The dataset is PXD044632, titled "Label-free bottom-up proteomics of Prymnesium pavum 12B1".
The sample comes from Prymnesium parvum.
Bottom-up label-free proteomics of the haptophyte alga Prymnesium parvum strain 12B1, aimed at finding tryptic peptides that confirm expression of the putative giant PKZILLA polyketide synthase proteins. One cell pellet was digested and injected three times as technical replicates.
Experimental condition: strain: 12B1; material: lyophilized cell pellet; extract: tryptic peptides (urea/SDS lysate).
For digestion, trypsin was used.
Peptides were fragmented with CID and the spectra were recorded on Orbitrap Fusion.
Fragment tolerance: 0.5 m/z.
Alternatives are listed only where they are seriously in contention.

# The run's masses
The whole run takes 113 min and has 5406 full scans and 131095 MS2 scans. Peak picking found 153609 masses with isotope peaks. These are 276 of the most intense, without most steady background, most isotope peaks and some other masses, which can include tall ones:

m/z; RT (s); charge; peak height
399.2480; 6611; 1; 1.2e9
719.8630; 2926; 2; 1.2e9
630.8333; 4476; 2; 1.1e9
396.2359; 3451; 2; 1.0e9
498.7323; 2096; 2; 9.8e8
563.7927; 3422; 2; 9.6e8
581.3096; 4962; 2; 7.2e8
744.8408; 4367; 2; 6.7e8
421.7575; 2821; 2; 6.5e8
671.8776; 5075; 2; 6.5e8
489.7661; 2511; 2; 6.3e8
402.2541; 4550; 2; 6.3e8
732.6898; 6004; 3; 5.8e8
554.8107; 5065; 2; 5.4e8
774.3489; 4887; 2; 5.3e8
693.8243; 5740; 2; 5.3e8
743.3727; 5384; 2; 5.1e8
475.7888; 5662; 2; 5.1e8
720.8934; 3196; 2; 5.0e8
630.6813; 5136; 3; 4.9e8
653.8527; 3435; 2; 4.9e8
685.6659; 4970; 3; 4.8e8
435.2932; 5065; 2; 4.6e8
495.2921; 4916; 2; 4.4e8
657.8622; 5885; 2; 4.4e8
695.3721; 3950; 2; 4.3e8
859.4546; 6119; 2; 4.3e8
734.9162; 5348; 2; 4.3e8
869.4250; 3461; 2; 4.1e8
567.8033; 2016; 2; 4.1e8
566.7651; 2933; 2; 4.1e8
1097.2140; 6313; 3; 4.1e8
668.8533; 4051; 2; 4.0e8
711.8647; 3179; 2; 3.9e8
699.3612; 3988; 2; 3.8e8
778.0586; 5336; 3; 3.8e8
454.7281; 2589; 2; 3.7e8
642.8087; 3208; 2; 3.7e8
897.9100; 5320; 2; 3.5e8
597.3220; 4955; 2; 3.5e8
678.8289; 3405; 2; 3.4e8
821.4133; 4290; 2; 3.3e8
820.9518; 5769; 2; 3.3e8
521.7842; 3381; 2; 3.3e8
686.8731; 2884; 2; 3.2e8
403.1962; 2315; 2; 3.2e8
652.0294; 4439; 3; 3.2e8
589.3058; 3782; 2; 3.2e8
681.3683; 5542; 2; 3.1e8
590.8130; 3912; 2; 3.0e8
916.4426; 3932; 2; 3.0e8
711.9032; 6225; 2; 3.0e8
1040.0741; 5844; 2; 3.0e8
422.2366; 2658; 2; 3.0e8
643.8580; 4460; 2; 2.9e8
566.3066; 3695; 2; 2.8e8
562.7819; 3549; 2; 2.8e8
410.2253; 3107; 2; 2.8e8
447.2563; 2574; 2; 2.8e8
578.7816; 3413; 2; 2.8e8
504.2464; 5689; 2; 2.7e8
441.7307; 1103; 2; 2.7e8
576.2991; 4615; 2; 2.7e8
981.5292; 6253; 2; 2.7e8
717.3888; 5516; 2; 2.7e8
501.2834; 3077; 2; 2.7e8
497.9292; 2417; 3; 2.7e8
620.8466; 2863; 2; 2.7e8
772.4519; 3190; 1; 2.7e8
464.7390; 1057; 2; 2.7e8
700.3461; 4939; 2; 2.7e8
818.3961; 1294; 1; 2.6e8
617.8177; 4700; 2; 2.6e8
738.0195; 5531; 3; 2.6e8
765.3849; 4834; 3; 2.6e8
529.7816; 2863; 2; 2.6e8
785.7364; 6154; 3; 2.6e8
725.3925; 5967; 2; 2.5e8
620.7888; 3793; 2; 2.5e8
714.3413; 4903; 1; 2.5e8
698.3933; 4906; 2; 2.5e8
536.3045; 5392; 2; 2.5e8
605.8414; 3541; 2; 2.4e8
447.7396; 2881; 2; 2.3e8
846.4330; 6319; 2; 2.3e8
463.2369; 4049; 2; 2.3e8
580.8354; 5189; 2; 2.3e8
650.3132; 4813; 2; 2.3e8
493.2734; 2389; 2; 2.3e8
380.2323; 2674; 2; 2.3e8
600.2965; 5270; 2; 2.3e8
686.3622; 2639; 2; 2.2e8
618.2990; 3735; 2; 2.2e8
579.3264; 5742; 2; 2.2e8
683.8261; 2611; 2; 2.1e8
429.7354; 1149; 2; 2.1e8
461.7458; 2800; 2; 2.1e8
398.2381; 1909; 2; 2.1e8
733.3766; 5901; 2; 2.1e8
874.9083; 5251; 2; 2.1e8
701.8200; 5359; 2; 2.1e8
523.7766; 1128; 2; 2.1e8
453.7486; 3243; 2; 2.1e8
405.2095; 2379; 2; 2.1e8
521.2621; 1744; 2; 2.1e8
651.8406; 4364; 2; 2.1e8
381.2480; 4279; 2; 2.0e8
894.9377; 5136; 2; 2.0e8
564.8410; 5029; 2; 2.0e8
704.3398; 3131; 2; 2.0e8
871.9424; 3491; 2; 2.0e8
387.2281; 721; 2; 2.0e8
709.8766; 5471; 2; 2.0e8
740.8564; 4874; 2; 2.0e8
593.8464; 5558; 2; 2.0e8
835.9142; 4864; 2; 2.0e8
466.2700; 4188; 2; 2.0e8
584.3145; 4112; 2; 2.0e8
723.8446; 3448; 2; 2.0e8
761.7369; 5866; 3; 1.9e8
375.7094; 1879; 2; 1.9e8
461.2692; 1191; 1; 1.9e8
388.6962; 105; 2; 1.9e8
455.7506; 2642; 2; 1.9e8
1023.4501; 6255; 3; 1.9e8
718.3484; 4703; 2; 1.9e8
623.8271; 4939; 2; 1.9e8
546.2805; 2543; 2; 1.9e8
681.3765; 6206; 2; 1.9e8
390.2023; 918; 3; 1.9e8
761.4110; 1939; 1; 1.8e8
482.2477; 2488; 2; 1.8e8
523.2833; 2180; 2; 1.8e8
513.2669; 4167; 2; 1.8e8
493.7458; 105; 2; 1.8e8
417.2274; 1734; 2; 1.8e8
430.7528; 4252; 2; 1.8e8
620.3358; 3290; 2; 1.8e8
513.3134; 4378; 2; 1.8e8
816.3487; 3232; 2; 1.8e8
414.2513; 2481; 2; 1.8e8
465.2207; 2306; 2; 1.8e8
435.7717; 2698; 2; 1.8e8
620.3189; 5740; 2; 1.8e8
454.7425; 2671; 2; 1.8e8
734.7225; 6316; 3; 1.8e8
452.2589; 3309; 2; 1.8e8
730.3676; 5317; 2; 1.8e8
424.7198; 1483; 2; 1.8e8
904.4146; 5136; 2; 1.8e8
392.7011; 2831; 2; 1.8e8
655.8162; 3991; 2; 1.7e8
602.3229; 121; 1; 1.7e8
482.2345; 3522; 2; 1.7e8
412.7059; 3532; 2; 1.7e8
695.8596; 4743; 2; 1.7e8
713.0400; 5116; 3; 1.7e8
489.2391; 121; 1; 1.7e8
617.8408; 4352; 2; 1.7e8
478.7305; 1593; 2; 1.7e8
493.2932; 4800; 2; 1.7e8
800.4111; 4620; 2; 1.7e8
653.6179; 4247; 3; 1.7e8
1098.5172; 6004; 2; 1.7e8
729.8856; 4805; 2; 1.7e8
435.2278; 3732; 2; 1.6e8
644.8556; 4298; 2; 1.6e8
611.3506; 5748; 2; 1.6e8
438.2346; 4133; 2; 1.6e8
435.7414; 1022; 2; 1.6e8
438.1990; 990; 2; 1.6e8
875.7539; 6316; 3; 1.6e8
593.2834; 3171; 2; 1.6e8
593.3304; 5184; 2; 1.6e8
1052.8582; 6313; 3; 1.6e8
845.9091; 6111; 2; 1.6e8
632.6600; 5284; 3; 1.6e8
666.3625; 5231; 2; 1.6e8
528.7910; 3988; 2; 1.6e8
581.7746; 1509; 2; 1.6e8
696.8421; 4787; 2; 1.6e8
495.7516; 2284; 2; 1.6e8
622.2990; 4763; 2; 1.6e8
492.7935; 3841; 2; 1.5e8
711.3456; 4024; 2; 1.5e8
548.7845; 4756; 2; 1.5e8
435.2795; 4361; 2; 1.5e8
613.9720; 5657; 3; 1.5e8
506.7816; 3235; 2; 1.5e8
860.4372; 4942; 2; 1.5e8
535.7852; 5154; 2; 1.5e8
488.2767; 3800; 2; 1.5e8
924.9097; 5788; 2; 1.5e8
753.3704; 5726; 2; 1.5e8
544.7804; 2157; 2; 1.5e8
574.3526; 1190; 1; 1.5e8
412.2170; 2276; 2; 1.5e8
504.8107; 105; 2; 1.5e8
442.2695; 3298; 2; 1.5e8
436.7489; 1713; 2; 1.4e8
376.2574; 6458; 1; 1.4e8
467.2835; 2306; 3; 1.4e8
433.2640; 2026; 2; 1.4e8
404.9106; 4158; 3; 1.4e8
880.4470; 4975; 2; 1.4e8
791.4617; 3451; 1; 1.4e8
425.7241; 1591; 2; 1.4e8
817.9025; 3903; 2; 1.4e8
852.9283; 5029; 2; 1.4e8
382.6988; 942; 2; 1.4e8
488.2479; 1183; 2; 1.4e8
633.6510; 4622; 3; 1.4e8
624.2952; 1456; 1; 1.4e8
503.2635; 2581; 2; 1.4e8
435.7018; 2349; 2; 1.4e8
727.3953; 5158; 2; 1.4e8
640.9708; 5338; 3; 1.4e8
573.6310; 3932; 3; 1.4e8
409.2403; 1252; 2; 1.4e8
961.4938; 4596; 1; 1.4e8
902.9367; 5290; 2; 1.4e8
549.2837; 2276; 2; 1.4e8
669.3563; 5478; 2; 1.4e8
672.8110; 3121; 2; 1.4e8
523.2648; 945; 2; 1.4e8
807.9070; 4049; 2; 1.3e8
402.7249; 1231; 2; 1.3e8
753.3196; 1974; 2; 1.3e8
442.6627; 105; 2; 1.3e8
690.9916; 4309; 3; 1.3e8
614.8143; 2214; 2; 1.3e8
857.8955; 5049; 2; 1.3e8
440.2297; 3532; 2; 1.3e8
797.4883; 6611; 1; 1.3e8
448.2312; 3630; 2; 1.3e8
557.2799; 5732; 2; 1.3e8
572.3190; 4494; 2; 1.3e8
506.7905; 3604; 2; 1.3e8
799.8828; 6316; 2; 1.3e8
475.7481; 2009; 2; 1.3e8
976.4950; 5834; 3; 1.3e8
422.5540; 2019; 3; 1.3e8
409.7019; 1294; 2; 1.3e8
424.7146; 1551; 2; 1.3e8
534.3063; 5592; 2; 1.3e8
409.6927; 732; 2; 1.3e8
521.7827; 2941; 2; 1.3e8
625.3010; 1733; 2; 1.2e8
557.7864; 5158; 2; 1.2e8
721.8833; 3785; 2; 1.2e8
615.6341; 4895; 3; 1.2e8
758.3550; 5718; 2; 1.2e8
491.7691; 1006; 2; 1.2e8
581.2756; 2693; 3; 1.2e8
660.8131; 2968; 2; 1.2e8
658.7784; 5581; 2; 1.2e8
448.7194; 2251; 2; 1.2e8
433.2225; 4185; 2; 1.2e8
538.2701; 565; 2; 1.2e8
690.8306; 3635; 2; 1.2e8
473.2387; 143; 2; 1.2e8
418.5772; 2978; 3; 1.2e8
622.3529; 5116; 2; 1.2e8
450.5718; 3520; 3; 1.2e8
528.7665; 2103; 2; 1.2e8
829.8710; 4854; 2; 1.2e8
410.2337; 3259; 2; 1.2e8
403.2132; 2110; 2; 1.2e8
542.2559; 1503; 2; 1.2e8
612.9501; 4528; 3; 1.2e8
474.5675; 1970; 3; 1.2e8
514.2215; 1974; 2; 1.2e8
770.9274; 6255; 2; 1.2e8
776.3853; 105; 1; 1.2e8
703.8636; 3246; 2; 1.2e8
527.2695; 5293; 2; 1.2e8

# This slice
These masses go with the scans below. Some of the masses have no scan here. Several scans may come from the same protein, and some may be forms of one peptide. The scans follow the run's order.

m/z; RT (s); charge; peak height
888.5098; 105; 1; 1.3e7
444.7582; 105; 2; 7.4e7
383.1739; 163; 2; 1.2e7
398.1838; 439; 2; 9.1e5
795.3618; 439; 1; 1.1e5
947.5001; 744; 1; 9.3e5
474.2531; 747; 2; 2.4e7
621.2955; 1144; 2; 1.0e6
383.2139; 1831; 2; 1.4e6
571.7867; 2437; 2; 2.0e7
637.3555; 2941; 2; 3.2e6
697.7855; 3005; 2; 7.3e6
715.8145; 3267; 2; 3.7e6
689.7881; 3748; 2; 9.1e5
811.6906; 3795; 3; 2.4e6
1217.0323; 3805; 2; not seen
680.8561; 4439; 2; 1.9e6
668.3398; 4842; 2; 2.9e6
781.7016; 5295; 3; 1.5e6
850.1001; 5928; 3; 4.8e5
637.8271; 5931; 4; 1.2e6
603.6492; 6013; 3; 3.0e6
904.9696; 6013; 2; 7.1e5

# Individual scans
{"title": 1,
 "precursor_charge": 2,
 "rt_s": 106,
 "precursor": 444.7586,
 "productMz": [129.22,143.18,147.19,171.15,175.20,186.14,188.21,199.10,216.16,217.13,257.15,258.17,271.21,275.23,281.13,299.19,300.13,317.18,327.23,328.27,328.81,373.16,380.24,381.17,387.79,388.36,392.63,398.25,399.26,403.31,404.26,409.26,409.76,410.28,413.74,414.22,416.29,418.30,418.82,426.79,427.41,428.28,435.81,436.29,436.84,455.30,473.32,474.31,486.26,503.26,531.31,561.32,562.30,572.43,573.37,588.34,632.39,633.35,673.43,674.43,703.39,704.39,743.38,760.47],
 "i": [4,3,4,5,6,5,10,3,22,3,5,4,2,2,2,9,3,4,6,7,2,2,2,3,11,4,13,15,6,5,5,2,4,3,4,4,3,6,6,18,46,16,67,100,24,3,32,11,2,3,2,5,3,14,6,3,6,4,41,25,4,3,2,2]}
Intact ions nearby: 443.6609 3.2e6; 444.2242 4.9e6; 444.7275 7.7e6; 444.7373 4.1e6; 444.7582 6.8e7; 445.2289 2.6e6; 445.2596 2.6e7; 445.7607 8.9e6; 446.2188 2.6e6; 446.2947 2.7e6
Shortlist: {"NTTVPTKK": "very likely, 90%"}
From: Heat shock protein 70 (AB1Y20_016190, A0AB34IEN1)
Peaks accounted for:
ion	m/z
y1 +K	147.19
y2 +K	275.23
y4 +PT	473.32
y5 +V	572.43
y6 +T	673.43
y7++ +T	387.79
b2 +NT	216.16
b3 +T	317.18
b4 +V	416.29
y4-H2O	455.30
b2-NH3	199.10
b3-H2O	299.19
b4-H2O	398.25
a2	188.21
parent-H2O++	435.81
y4 isotope	474.31
y5 isotope	573.37

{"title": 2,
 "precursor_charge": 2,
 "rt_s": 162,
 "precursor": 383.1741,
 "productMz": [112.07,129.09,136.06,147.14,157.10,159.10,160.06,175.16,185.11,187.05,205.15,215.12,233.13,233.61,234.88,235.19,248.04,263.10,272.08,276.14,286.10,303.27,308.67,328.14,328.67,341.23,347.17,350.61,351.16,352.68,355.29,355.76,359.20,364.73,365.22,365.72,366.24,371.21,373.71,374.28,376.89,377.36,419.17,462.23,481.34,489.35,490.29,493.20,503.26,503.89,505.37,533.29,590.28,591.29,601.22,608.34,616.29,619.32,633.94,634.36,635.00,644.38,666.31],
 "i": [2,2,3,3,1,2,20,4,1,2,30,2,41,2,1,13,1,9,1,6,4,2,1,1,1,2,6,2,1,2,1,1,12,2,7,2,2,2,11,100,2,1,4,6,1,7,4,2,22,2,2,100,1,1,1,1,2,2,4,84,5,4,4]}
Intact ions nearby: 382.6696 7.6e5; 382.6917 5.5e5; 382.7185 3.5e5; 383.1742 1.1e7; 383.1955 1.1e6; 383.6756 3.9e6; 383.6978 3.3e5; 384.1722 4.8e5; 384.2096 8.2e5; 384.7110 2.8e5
Shortlist: {"MTADAEK": "near certain, 99%"}
From: Heat shock protein 70 (AB1Y20_016190, A0AB34IEN1)
Peaks accounted for:
ion	m/z
y1 +K	147.14
y3 +AE	347.17
y5 +AD	533.29
y6 +T	634.36
b2 +MT	233.13
b4 +AD	419.17
y1-H2O	129.09
b3-H2O	286.10
a2	205.15
parent-H2O++	374.28

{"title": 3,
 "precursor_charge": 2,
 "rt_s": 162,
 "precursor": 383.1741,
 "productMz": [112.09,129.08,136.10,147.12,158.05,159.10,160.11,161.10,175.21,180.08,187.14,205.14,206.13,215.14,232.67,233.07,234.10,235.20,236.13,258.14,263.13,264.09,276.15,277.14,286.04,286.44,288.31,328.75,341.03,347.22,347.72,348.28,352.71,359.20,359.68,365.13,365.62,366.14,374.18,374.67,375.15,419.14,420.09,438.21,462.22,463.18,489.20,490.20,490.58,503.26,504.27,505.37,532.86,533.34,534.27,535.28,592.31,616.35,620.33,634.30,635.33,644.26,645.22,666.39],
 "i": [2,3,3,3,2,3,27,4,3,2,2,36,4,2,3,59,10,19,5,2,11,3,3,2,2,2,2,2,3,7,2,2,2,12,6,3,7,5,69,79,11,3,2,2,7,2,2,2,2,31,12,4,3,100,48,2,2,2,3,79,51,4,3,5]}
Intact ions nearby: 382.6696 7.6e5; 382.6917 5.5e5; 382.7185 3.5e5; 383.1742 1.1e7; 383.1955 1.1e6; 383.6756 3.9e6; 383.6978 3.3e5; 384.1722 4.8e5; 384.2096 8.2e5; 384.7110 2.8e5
Same precursor as scan 2 and at about the same time. Recurring here: that scan's b2, b4, y1, y3, y5 and y6.
Shortlist: {"MTADAEK": "near certain, 99%"}
From: Heat shock protein 70 (AB1Y20_016190, A0AB34IEN1)
Peaks accounted for:
ion	m/z
y1 +K	147.12
y3 +AE	347.22
y5 +AD	533.34
y6 +T	634.30
b2 +MT	233.07
b4 +AD	419.14
y1-H2O	129.08
y6-H2O	616.35
b2-H2O	215.14
a2	205.14
parent-H2O++	374.18

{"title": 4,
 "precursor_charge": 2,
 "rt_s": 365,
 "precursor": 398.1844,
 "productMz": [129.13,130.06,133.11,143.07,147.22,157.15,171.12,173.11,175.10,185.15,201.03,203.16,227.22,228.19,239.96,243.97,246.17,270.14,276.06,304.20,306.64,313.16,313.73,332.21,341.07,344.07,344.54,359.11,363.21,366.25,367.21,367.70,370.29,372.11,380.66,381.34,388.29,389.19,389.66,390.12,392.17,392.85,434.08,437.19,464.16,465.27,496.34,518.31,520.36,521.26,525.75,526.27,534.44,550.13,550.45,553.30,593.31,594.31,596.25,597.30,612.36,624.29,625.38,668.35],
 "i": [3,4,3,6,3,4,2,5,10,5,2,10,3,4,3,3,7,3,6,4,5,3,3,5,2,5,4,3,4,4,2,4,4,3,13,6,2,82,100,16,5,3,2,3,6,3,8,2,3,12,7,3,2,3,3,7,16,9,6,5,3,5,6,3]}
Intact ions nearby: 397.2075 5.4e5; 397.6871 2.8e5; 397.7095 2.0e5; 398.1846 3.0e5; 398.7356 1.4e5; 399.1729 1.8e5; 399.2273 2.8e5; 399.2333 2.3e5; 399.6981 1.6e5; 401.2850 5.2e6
Shortlist: {"TTEGMTR": "very likely, 85%"}
From: Phytanoyl-CoA dioxygenase (AB1Y20_022965, A0AB34JEU7)
Peaks accounted for:
ion	m/z
y4	464.16
y5 +E	593.31
b2 +TT	203.16
b3 +E	332.21
y1-H2O	157.15
b2-H2O	185.15
a3	304.20
y1 or a2	175.10

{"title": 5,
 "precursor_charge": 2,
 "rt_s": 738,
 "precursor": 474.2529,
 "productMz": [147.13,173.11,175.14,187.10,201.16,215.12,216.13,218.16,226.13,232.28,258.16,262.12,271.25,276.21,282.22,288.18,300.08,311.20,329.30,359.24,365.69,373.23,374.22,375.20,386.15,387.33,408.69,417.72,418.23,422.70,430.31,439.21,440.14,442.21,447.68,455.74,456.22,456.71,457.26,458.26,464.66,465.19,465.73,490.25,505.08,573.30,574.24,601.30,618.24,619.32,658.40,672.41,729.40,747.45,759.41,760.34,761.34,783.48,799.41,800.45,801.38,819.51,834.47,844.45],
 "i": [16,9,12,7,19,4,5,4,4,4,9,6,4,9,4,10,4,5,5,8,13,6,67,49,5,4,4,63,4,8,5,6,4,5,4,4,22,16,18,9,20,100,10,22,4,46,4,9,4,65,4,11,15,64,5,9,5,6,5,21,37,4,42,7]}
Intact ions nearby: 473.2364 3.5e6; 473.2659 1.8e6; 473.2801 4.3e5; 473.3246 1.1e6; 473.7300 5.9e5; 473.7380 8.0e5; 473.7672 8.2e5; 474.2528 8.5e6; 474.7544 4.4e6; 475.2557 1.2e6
Shortlist: {"LSKEDVEK": "near certain, 99%"}
From: Heat shock protein 70 (AB1Y20_016190, A0AB34IEN1)
Peaks accounted for:
ion	m/z
y1 +K	147.13
y2 +E	276.21
y4 +DV	490.25
y5 +E	619.32
y6 +K	747.45
y6++	374.22
y7 +S	834.47
y7++	417.72
b2 +LS	201.16
b3 +K	329.30
b5 +ED	573.30
b6 +V	672.41
b7 +E	801.38
y2-H2O	258.16
y5-H2O	601.30
y6-H2O	729.40
b3-H2O	311.20
b7-H2O	783.48
a2	173.11
a4	430.31
parent-H2O++	465.19
b5 isotope	574.24

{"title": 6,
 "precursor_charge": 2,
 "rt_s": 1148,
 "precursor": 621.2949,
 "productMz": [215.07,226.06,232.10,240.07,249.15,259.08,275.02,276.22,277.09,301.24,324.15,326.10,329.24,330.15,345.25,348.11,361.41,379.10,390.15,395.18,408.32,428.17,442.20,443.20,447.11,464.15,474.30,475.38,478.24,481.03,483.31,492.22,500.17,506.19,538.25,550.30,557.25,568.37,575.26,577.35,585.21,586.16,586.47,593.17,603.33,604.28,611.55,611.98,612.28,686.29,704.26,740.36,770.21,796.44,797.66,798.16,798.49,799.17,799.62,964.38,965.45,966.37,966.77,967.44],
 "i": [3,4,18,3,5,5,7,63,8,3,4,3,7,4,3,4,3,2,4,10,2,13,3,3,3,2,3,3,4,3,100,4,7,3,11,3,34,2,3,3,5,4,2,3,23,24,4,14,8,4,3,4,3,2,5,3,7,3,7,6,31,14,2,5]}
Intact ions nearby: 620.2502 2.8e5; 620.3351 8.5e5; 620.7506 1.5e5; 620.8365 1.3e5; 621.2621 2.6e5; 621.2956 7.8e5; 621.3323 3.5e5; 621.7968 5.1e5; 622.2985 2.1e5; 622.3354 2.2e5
Shortlist: unidentified

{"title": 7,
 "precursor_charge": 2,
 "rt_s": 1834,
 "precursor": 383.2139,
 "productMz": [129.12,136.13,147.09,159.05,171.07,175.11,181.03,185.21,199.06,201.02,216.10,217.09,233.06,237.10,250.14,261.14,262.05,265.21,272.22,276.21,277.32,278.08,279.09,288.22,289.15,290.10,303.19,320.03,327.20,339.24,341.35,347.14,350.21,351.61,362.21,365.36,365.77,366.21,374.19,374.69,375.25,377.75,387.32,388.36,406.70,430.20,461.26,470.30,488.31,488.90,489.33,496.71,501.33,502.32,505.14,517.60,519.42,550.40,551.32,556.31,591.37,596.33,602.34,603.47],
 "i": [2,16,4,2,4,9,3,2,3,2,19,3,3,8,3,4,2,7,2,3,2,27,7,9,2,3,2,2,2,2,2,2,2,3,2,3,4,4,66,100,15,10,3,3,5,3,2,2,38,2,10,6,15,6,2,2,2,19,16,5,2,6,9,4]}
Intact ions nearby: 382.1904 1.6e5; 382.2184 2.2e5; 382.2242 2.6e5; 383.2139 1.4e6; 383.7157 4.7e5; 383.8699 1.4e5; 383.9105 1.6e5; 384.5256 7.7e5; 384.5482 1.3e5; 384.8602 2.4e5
Shortlist: {"ASGYVLR": "very likely, 85%"}
From: JmjC domain-containing protein (AB1Y20_003393, A0AB34JE28)
Peaks accounted for:
ion	m/z
y1 +R	175.11
y2 +L	288.22
y3 +V	387.32
y4 +Y	550.40
b2 +AS	159.05
b3 +G	216.10
b6 +YVL	591.37
parent-H2O++	374.69
imm Y	136.13

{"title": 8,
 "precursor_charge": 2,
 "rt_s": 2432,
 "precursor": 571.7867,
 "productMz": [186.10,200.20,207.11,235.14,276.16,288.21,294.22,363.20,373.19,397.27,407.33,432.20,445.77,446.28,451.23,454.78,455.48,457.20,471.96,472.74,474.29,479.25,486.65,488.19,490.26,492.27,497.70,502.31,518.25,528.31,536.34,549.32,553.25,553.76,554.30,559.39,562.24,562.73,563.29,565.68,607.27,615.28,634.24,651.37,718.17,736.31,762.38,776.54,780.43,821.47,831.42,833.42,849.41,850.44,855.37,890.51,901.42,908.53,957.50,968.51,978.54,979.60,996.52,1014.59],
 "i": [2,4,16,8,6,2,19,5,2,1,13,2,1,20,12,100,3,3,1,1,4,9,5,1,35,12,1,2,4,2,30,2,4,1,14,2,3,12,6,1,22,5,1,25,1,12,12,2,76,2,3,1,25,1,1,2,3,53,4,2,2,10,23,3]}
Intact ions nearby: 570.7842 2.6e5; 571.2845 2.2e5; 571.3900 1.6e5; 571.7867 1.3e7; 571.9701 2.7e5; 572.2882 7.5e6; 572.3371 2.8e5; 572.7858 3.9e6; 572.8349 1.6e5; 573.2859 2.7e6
Shortlist: {"YAKEDEIFK": "toss-up, 50%", "YAKEDELFK": "toss-up, 50%"}
The sequence fits with Ile and with Leu.
From: Heat shock protein 70 (AB1Y20_016190, A0AB34IEN1)
Peaks accounted for, assuming the first:
ion	m/z
y2 +FK	294.22
y3 +I	407.33
y4 +E	536.34
y5 +D	651.37
y6 +E	780.43
y7 +K	908.53
y7++	454.78
y8 +A	979.60
y8++	490.26
b2 +YA	235.14
b3 +K	363.20
b4 +E	492.27
b5 +D	607.27
b6 +E	736.31
b7 +I	849.41
b8 +F	996.52
y2-H2O	276.16
y4-H2O	518.25
y6-H2O	762.38
b4-H2O	474.29
b7-H2O	831.42
a2	207.11
parent-H2O++	562.73
b7 isotope	850.44

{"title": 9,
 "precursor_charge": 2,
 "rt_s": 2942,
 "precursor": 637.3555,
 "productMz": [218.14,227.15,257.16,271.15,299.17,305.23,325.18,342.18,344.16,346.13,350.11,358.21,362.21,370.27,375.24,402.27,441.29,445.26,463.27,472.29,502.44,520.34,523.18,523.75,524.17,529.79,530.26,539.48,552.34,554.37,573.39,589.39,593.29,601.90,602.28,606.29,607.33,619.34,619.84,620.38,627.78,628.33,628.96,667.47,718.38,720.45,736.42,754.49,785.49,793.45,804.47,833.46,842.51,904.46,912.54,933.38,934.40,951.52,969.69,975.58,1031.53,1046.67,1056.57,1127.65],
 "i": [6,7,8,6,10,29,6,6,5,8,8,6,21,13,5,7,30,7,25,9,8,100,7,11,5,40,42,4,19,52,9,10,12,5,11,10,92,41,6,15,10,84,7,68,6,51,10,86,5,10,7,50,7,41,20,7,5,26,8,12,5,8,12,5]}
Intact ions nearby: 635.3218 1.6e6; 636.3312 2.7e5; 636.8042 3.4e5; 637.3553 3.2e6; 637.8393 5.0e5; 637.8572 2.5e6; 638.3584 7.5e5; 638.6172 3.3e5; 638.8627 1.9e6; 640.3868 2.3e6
Shortlist: {"AVQAAILSGTGSAK": "near certain, 99%"}
From: Heat shock protein 70 (AB1Y20_016190, A0AB34IEN1)
Peaks accounted for:
ion	m/z
y2 +AK	218.14
y3 +S	305.23
y4 +G	362.21
y5 +T	463.27
y6 +G	520.34
y7 +S	607.33
y8 +L	720.45
y9 +I	833.46
y10 +A	904.46
y11 +A	975.58
y12++ +Q	552.34
y13++ +V	601.90
b3 +AVQ	299.17
b4 +A	370.27
b5 +A	441.29
b6 +I	554.37
b7 +L	667.47
b8 +S	754.49
b10 +GT	912.54
b11 +G	969.69
b12 +S	1056.57
b13 +A	1127.65
y4-H2O	344.16
y5-H2O	445.26
y7-H2O	589.39
b8-H2O	736.42
b9-H2O	793.45
b11-H2O	951.52
a3	271.15
a4	342.18
parent-H2O++	628.33

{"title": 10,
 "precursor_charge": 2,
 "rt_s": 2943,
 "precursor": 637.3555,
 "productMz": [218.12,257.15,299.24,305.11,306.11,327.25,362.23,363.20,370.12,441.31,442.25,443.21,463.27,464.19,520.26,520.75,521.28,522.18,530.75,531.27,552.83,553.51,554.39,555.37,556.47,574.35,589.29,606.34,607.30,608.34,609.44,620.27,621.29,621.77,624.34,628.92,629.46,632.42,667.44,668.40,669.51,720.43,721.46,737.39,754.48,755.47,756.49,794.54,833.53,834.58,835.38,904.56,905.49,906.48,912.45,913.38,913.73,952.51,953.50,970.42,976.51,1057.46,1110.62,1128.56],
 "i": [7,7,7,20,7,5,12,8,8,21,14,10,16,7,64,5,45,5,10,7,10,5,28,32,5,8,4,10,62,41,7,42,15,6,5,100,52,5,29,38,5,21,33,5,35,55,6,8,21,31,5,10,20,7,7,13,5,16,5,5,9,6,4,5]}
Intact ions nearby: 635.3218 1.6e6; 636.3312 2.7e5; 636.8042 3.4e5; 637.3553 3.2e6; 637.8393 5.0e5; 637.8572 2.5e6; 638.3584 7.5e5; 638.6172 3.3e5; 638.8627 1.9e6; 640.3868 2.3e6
The same precursor as scan 9 and at about the same time. Recurring here: scan 9's y3, y4, y5, y6, y7, y8, y9 and y10.
Shortlist: {"AVQAAILSGTGSAK": "near certain, 99%"}
From: Heat shock protein 70 (AB1Y20_016190, A0AB34IEN1)
Peaks accounted for:
ion	m/z
y2 +AK	218.12
y3 +S	305.11
y4 +G	362.23
y5 +T	463.27
y6 +G	520.26
y7 +S	607.30
y8 +L	720.43
y9 +I	833.53
y10 +A	904.56
b3 +AVQ	299.24
b4 +A	370.12
b5 +A	441.31
b6 +I	554.39
b7 +L	667.44
b8 +S	754.48
b10 +GT	912.45
y7-H2O	589.29
b8-NH3	737.39
b9-NH3	794.54
b11-NH3	952.51
b13-NH3	1110.62
b11-NH3 isotope	953.50

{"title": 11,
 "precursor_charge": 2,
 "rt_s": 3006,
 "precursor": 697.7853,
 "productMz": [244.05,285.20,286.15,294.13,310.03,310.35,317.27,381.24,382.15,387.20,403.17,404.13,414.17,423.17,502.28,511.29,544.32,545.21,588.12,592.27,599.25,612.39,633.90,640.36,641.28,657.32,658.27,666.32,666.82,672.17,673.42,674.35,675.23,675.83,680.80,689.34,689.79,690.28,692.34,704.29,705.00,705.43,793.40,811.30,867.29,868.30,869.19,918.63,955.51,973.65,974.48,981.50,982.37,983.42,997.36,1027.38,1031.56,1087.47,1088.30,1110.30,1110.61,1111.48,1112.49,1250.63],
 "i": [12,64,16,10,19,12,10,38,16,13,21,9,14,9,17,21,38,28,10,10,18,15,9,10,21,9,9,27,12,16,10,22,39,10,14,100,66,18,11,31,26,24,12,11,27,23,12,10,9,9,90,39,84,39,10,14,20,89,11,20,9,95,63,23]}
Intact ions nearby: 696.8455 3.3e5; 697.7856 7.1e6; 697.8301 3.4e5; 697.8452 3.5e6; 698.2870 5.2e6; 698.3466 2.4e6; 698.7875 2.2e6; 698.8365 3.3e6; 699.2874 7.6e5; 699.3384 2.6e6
Shortlist: {"NGLENYC(cam)YSM(ox)K": "near certain, 99%"}
From: Heat shock protein 70 (AB1Y20_016190, A0AB34IEN1)
Peaks accounted for:
ion	m/z
y2 +M(ox)K	294.13
y3 +S	381.24
y4 +Y	544.32
y5 +C(cam)	704.29
y6 +Y	867.29
y7 +N	981.50
y8 +E	1110.61
y9++ +L	612.39
b3 +NGL	285.20
b4 +E	414.17
b5-NH3	511.29
b6-NH3	674.35
b8-NH3	997.36

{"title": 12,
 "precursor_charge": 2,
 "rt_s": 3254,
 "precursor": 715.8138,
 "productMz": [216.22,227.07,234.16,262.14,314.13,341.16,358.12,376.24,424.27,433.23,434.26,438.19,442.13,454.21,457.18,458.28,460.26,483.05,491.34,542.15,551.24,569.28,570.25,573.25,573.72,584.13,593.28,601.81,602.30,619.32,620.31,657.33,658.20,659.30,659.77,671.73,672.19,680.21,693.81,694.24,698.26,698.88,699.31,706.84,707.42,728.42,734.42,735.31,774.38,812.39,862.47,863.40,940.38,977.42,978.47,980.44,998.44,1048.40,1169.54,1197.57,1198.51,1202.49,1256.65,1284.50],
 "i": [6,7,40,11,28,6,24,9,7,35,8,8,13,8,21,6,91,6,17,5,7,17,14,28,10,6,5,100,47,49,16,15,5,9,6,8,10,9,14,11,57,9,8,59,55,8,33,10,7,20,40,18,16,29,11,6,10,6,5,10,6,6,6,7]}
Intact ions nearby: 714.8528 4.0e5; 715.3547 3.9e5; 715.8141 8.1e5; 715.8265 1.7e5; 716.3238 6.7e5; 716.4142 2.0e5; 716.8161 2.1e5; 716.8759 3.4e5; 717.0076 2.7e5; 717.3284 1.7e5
Shortlist: {"IDGPADQDWGNSR": "near certain, 99%"}
From: Phytanoyl-CoA dioxygenase (AB1Y20_022965, A0AB34JEU7)
Peaks accounted for:
ion	m/z
y2 +SR	262.14
y3 +N	376.24
y4 +G	433.23
y5 +W	619.32
y6 +D	734.42
y7 +Q	862.47
y8 +D	977.42
y9 +A	1048.40
y10++ +P	573.25
y11 +G	1202.49
y11++	601.81
y12++ +D	659.30
b5	454.21
b6 +D	569.28
b8 +QD	812.39
b9 +W	998.44
b11 +GN	1169.54
b12 +S	1256.65
y3-H2O	358.12
b6-H2O	551.24
b7-NH3	680.21
b9-H2O	980.44
parent-H2O++	706.84
y4 isotope	434.26
y5 isotope	620.31
y6 isotope	735.31
y7 isotope	863.40
y8 isotope	978.47

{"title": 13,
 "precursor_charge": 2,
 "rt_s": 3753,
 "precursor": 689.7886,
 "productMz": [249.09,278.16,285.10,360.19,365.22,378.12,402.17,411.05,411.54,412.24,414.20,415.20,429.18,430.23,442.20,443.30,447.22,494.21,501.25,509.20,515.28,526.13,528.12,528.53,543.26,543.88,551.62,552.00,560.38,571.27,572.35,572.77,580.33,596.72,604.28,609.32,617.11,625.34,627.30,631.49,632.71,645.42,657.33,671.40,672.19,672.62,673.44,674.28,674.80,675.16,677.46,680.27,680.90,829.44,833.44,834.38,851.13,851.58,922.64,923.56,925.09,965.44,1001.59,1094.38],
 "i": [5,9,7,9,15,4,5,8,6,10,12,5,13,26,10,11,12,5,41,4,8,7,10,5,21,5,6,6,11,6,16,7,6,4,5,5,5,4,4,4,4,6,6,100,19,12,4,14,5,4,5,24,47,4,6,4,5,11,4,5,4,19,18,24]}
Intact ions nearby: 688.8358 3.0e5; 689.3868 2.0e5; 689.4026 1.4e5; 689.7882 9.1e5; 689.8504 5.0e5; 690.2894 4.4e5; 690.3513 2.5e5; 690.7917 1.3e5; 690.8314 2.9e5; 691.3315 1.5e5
Relative to scan 11, this peptide measures about 15.99 Da lighter. Recurring here: scan 11's b3 and b4. Shifted by that mass, divided by the ion's charge: scan 11's y2 to 278.16, y3 to 365.22, y7 to 965.44, y8 to 1094.38, y9++ to 604.28.
Shortlist: {"NGLENYC(cam)YSMK": "near certain, 99%"}
From: Heat shock protein 70 (AB1Y20_016190, A0AB34IEN1)
Peaks accounted for:
ion	m/z
y2 +MK	278.16
y3 +S	365.22
y7	965.44
y8 +E	1094.38
y9++ +L	604.28
b3 +NGL	285.10
b4 +E	414.20
y5-NH3	671.40
b6-NH3	674.28
y4 or b5	528.12
y6 or b7	851.58
parent-H2O++	680.90
b4 isotope	415.20

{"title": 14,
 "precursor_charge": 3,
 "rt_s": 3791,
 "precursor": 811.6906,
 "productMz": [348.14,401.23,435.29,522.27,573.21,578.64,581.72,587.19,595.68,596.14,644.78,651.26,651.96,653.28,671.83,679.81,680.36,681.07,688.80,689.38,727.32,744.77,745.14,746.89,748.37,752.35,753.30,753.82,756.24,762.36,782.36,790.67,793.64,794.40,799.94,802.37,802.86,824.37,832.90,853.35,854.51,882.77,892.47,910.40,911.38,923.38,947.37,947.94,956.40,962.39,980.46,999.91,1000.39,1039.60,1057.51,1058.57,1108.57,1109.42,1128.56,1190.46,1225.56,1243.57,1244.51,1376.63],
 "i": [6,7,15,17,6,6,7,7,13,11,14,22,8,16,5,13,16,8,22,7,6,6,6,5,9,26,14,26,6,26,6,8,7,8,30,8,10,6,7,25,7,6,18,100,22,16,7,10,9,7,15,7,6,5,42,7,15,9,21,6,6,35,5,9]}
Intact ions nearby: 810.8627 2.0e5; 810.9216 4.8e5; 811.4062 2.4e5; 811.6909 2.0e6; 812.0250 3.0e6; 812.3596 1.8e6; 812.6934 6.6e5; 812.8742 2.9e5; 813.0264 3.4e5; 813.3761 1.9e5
Shortlist: {"WHQDNQNGPIDAFGTTESSSNK": "near certain, 98%"}
From: Phytanoyl-CoA dioxygenase (AB1Y20_022965, A0AB34JEU7)
Peaks accounted for:
ion	m/z
y3 +SNK	348.14
y4 +S	435.29
y5 +S	522.27
y6 +E	651.26
y7 +T	752.35
y8 +T	853.35
y9 +G	910.40
y10 +F	1057.51
y11 +A	1128.56
y12 +D	1243.57
y14++ +PI	727.32
b7	923.38
b8 +G	980.46
b10 +PI	1190.46
b10++	595.68
b12 +DA	1376.63
b12++	688.80
b13++ +F	762.36
b14++ +G	790.67
b17++ +TTE	956.40
b18++ +S	999.91
y12-H2O	1225.56
y15-H2O++	746.89
b8-H2O	962.39
b12-H2O++	679.81
b11++ or a5	653.28
b13-NH3++ or b13-H2O++	753.82
y7 isotope	753.30
y8 isotope	854.51
y9 isotope	911.38
y10 isotope	1058.57
y12 isotope	1244.51

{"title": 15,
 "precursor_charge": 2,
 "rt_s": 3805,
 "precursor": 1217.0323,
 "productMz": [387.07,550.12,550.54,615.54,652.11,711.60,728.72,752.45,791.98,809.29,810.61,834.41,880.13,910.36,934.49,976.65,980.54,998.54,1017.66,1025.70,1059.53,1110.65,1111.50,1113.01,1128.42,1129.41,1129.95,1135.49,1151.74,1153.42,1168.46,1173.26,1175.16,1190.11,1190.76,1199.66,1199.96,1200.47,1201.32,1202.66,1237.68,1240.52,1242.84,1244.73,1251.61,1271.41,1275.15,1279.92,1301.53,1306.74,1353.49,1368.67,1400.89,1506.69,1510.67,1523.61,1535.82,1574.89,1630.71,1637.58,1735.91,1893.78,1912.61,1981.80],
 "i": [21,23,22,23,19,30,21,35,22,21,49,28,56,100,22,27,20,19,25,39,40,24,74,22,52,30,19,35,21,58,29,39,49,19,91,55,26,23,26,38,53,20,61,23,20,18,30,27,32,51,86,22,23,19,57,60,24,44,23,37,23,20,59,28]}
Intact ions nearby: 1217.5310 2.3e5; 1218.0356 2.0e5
The same neutral mass as scan 14, at another charge and at about the same time. Shared peaks include scan 14's b8, y7, y9 and y11.
Shortlist: {"WHQDNQNGPIDAFGTTESSSNK": "very likely, 90%"}
From: Phytanoyl-CoA dioxygenase (AB1Y20_022965, A0AB34JEU7)
Peaks accounted for:
ion	m/z
y7	752.45
y9 +GT	910.36
y11 +AF	1128.42
y15	1510.67
y19	1981.80
b6	809.29
b8 +NG	980.54
b13	1523.61
y11-NH3	1111.50
b4-NH3	550.12
b13-NH3	1506.69
b17-H2O	1893.78
y11 isotope	1129.41

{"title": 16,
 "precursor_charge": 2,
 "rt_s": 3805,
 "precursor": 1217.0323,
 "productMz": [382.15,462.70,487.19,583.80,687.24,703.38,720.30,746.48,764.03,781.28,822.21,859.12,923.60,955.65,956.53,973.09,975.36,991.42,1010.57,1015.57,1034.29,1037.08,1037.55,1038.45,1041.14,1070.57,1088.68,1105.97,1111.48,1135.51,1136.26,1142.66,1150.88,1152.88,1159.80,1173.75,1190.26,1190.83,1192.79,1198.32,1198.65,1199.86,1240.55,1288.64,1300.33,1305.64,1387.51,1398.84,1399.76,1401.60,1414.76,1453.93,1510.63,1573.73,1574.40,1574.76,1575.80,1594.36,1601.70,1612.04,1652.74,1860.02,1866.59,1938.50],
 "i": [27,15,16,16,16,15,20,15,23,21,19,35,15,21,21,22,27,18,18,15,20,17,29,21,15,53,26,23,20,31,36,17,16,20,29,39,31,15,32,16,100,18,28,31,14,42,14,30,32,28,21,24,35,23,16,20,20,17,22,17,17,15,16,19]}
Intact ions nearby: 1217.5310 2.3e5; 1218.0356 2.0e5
Shortlist: {"WHQDNQNGPIDAFGTTESSSNK": "very likely, 90%"}
From: Phytanoyl-CoA dioxygenase (AB1Y20_022965, A0AB34JEU7)
Peaks accounted for:
ion	m/z
y15	1510.63
b7	923.60
b10 +GPI	1190.26
b11 +D	1305.64
y11-NH3	1111.48
a6	781.28

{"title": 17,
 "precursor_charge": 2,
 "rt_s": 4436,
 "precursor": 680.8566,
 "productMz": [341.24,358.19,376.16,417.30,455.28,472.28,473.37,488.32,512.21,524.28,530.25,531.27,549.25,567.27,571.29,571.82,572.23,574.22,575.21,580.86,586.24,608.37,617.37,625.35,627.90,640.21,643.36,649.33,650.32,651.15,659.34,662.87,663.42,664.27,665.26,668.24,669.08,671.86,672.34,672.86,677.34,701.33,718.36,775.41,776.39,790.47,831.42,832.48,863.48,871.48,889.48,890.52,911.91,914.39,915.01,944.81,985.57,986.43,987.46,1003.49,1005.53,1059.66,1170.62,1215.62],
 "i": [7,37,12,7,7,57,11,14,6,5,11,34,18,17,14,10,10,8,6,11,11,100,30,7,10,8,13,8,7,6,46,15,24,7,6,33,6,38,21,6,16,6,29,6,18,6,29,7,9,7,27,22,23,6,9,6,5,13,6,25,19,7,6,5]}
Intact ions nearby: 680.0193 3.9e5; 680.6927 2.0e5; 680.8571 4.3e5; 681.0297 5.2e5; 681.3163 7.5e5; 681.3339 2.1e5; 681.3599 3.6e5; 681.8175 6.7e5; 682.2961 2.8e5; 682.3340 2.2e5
Shortlist: {"LSTDLLM(ox)VNPNK": "near certain, 99%"}
From: Phytanoyl-CoA dioxygenase (AB1Y20_022965, A0AB34JEU7)
Peaks accounted for:
ion	m/z
y3 +PNK	358.19
y4 +N	472.28
y5 +V	571.29
y6 +M(ox)	718.36
y7 +L	831.42
y9 +DL	1059.66
y10++ +T	580.86
b4	417.30
b5 +L	530.25
b6 +L	643.36
b7 +M(ox)	790.47
b8 +V	889.48
b9 +N	1003.49
y3-NH3	341.24
y4-NH3	455.28
y6-NH3	701.33
y10-H2O++	571.82
b5-H2O	512.21
b6-H2O	625.35
b8-H2O	871.48
b9-H2O	985.57
b9-NH3	986.43
parent-H2O++	671.86
y4 isotope	473.37
y7 isotope	832.48
b9-NH3 isotope	987.46

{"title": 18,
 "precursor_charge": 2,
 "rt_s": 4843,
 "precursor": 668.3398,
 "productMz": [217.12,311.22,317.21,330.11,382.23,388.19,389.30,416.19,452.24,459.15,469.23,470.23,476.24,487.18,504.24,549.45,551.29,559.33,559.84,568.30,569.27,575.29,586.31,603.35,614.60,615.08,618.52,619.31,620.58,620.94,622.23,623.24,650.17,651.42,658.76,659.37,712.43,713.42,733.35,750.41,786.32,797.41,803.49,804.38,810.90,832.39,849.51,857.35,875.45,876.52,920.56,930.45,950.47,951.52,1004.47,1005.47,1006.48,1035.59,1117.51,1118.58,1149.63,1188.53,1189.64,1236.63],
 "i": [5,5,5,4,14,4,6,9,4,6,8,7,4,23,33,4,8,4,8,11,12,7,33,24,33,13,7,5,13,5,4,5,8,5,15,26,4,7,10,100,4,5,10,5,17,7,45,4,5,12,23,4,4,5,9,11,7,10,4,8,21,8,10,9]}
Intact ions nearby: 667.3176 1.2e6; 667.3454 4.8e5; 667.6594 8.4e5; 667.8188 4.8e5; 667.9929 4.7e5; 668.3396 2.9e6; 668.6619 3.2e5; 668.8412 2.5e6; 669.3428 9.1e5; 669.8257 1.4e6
Shortlist: {"VSNDAVFVDLEK": "near certain, 99%"}
From: Phytanoyl-CoA dioxygenase (AB1Y20_022965, A0AB34JEU7)
Peaks accounted for:
ion	m/z
y3 +LEK	389.30
y4 +D	504.24
y5 +V	603.35
y6 +F	750.41
y7 +V	849.51
y8 +A	920.56
y9 +D	1035.59
y10 +N	1149.63
y10++	575.29
y11 +S	1236.63
b4	416.19
b5 +A	487.18
b6 +V	586.31
b7 +F	733.35
b8 +V	832.39
b11 +DLE	1189.64
b5-H2O	469.23
b6-H2O	568.30
b6-NH3	569.27
b9-NH3	930.45
a4	388.19
a5	459.15
parent-H2O++	659.37

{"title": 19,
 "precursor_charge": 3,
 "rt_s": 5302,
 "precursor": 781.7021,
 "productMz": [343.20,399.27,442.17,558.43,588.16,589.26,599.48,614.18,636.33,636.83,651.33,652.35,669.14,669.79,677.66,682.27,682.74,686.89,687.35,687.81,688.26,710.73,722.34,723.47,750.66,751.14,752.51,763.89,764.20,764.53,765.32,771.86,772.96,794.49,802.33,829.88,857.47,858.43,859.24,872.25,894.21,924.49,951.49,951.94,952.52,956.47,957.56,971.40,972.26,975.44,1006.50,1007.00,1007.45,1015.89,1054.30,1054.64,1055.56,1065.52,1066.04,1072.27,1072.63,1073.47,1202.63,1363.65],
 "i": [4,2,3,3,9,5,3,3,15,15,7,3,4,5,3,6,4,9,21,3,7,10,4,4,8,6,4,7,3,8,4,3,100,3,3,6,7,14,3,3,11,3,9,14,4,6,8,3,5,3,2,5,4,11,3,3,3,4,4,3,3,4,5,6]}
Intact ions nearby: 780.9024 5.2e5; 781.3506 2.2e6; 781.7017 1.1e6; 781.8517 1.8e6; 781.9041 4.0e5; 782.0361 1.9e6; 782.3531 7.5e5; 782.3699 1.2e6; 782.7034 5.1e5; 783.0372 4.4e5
Shortlist: {"VDVQDEDGLTPLHMAAGYANAR": "near certain, 99%"}
From: Uncharacterized protein (AB1Y20_005575, A0AB34J4J5)
Peaks accounted for:
ion	m/z
y6	651.33
y7 +A	722.34
y9 +MA	924.49
y11++ +LH	588.16
y12++ +P	636.33
y13++ +T	686.89
y15++ +GL	771.86
y17++ +ED	894.21
y18++ +D	951.94
y19++ +Q	1015.89
b4	442.17
b8	858.43
b9 +L	971.40
b10 +T	1072.63
y3-NH3	343.20
b13++ or y20+++	710.73
y6 isotope	652.35
b8 isotope	859.24

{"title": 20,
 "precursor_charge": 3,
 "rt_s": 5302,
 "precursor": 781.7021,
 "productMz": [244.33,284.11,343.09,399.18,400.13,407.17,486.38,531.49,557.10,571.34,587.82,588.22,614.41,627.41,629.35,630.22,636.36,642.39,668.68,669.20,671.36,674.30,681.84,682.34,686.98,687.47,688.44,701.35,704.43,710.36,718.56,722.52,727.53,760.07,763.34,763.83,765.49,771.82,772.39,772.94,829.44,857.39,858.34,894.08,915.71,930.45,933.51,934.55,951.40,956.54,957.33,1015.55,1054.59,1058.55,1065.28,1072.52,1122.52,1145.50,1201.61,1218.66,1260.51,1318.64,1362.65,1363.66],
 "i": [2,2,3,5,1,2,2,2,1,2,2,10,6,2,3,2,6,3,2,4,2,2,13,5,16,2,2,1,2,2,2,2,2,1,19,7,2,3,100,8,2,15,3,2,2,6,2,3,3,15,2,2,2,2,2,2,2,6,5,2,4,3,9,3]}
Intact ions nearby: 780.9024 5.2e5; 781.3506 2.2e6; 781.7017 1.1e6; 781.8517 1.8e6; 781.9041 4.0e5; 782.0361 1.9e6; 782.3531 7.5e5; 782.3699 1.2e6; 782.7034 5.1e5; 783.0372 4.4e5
The same precursor as scan 19 and at about the same time. Recurring here: scan 19's b10, y11++, y12++, y13++ and y19++.
Shortlist: {"VDVQDEDGLTPLHMAAGYANAR": "near certain, 99%"}
From: Uncharacterized protein (AB1Y20_005575, A0AB34J4J5)
Peaks accounted for:
ion	m/z
y10++	531.49
y11++ +L	588.22
y12++ +P	636.36
y13++ +T	686.98
y15++ +GL	772.39
y18++ +DED	951.40
y19++ +Q	1015.55
y20++ +V	1065.28
b10	1072.52
y3-NH3	343.09
b6-NH3	669.20
y15-NH3++ or y15-H2O++	763.34

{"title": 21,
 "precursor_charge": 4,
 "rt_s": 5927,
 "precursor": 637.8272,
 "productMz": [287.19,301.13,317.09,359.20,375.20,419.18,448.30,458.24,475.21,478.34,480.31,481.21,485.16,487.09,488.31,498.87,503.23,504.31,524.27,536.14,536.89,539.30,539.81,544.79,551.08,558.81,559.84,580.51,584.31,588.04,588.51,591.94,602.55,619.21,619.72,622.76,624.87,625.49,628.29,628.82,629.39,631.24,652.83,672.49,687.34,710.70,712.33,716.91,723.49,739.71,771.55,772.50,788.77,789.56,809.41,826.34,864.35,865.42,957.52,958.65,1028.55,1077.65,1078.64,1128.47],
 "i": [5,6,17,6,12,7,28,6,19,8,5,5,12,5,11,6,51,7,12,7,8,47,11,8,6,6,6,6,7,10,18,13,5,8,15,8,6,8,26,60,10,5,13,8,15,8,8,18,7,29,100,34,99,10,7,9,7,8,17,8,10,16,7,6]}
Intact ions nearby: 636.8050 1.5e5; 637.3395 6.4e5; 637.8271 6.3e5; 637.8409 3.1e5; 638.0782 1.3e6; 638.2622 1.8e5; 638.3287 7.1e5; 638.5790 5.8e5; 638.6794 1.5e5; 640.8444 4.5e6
Shortlist: {"ALFSDMGSHGLQEGAPLVHPLFPK": "near certain, 99%"}
From: Phytanoyl-CoA dioxygenase (AB1Y20_022965, A0AB34JEU7)
Peaks accounted for:
ion	m/z
y9++	524.27
y11++ +GA	588.51
y12++ +E	652.83
y13++ +Q	716.91
y18+++	628.82
y22+++	788.77
b4	419.18
b8	809.41
b11++ +HGL	558.81
b12++ +Q	622.76
b13++ +E	687.34
y5-NH3	584.31

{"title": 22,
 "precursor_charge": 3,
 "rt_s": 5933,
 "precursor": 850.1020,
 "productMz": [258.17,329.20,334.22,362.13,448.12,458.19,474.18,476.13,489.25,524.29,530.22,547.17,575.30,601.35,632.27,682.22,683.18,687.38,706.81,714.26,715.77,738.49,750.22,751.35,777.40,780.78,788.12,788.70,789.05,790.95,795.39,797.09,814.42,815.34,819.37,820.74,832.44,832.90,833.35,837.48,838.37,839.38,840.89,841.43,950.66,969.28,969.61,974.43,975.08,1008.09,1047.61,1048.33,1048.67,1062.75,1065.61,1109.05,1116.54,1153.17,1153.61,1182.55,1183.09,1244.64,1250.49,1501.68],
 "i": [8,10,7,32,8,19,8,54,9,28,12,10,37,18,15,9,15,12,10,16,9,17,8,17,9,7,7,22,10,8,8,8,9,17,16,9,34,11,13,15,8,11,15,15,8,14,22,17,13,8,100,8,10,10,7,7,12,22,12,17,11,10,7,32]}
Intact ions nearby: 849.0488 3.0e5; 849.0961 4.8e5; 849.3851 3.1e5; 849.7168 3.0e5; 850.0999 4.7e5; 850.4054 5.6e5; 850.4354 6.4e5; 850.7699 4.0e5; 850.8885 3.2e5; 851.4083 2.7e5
The same neutral mass as scan 21, at another charge and at about the same time. The peaks in common include scan 21's b13++, y9++ and y22+++.
Shortlist: {"ALFSDMGSHGLQEGAPLVHPLFPK": "near certain, 99%"}
From: Phytanoyl-CoA dioxygenase (AB1Y20_022965, A0AB34JEU7)
Peaks accounted for:
ion	m/z
y5	601.35
y6 +H	738.49
y7 +V	837.48
y8 +L	950.66
y8++	476.13
y9 +P	1047.61
y9++	524.29
y19++	1008.09
y20++ +D	1065.61
y21++ +S	1109.05
y22++ +F	1182.55
y22+++	789.05
b7++	362.13
b9++ +SH	474.18
b11 +GL	1116.54
b12 +Q	1244.64
b13++ +E	687.38
b14++ +G	715.77
b15 +A	1501.68
b15++	751.35
b19++	974.43
b22++ +PLF	1153.17
b14-H2O++	706.81
b16-H2O++	790.95
y7 isotope	838.37

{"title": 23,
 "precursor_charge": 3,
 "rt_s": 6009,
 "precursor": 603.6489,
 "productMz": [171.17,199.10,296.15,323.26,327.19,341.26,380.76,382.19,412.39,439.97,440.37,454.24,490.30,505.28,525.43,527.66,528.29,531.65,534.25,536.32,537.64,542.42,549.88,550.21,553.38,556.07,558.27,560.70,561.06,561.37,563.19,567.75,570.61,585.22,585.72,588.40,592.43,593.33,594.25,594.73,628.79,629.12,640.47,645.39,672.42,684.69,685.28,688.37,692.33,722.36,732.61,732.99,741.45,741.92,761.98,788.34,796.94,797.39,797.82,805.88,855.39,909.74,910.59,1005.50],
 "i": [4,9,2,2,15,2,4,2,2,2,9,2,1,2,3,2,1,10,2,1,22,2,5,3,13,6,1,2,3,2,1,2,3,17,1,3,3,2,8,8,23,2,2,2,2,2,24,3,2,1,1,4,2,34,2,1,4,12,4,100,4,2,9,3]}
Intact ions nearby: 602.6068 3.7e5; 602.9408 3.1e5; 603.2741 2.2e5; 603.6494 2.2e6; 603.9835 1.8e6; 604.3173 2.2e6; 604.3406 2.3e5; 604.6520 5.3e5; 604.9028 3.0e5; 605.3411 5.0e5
Shortlist: {"VVQLLSDFFN(deam)GKEPSK": "near certain, 98%"}
From: Heat shock protein 70 (AB1Y20_016190, A0AB34IEN1)
Peaks accounted for:
ion	m/z
y5	588.40
y6 +G	645.39
y6++	323.26
y7++ +N(deam)	380.76
y8++ +F	454.24
y10++ +DF	585.22
y11++ +S	628.79
y12++ +L	685.28
y13++ +L	741.92
y14++ +Q	805.88
y14+++	537.64
y15++ +V	855.39
b2 +VV	199.10
b3 +Q	327.19
b4 +L	440.37
b5 +L	553.38
b6 +S	640.47
a2	171.17
y14-NH3++ or y14-H2O++	797.39

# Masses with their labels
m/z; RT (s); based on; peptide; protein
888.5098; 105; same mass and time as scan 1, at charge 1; NTTVPTKK; Heat shock protein 70 (A0AB34IEN1)
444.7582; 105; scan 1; NTTVPTKK; Heat shock protein 70 (A0AB34IEN1)
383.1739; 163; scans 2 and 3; MTADAEK; Heat shock protein 70 (A0AB34IEN1)
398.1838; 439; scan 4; TTEGMTR; Phytanoyl-CoA dioxygenase (A0AB34JEU7)
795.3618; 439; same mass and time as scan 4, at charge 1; TTEGMTR; Phytanoyl-CoA dioxygenase (A0AB34JEU7)
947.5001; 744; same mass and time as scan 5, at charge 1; LSKEDVEK; Heat shock protein 70 (A0AB34IEN1)
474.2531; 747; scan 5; LSKEDVEK; Heat shock protein 70 (A0AB34IEN1)
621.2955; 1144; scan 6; not assigned; -
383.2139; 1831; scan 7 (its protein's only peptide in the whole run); ASGYVLR; JmjC domain-containing protein (A0AB34JE28) (rests on one peptide)
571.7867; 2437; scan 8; YAKEDEIFK (I or L uncertain); Heat shock protein 70 (A0AB34IEN1)
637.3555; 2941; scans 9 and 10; AVQAAILSGTGSAK; Heat shock protein 70 (A0AB34IEN1)
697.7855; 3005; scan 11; NGLENYC(cam)YSM(ox)K; Heat shock protein 70 (A0AB34IEN1)
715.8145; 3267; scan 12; IDGPADQDWGNSR; Phytanoyl-CoA dioxygenase (A0AB34JEU7)
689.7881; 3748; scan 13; NGLENYC(cam)YSMK; Heat shock protein 70 (A0AB34IEN1)
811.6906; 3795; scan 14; WHQDNQNGPIDAFGTTESSSNK; Phytanoyl-CoA dioxygenase (A0AB34JEU7)
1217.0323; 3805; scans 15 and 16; WHQDNQNGPIDAFGTTESSSNK; Phytanoyl-CoA dioxygenase (A0AB34JEU7)
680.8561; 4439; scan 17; LSTDLLM(ox)VNPNK; Phytanoyl-CoA dioxygenase (A0AB34JEU7)
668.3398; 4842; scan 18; VSNDAVFVDLEK; Phytanoyl-CoA dioxygenase (A0AB34JEU7)
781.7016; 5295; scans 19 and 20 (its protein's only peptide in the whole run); VDVQDEDGLTPLHMAAGYANAR; Uncharacterized protein (A0AB34J4J5) (rests on one peptide)
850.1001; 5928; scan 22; ALFSDMGSHGLQEGAPLVHPLFPK; Phytanoyl-CoA dioxygenase (A0AB34JEU7)
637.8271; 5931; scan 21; ALFSDMGSHGLQEGAPLVHPLFPK; Phytanoyl-CoA dioxygenase (A0AB34JEU7)
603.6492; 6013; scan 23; VVQLLSDFFN(deam)GKEPSK; Heat shock protein 70 (A0AB34IEN1)
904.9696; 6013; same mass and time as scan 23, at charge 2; VVQLLSDFFN(deam)GKEPSK; Heat shock protein 70 (A0AB34IEN1)

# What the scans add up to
- Scans 1, 2, 3, 5, 8, 9, 10, 11, 13 and 23: 7 peptides of Heat shock protein 70 (AB1Y20_016190, A0AB34IEN1). These scans cover residues 352-367, 380-393, 423-430, 516-539 and 546-556 of its 654 residues.
- Scans 4, 12, 14, 15, 16, 17, 18, 21 and 22: 6 peptides of Phytanoyl-CoA dioxygenase (AB1Y20_022965, A0AB34JEU7). These scans cover residues 162-173, 177-198, 231-242, 272-284, 305-328 and 349-355 of its 383 residues.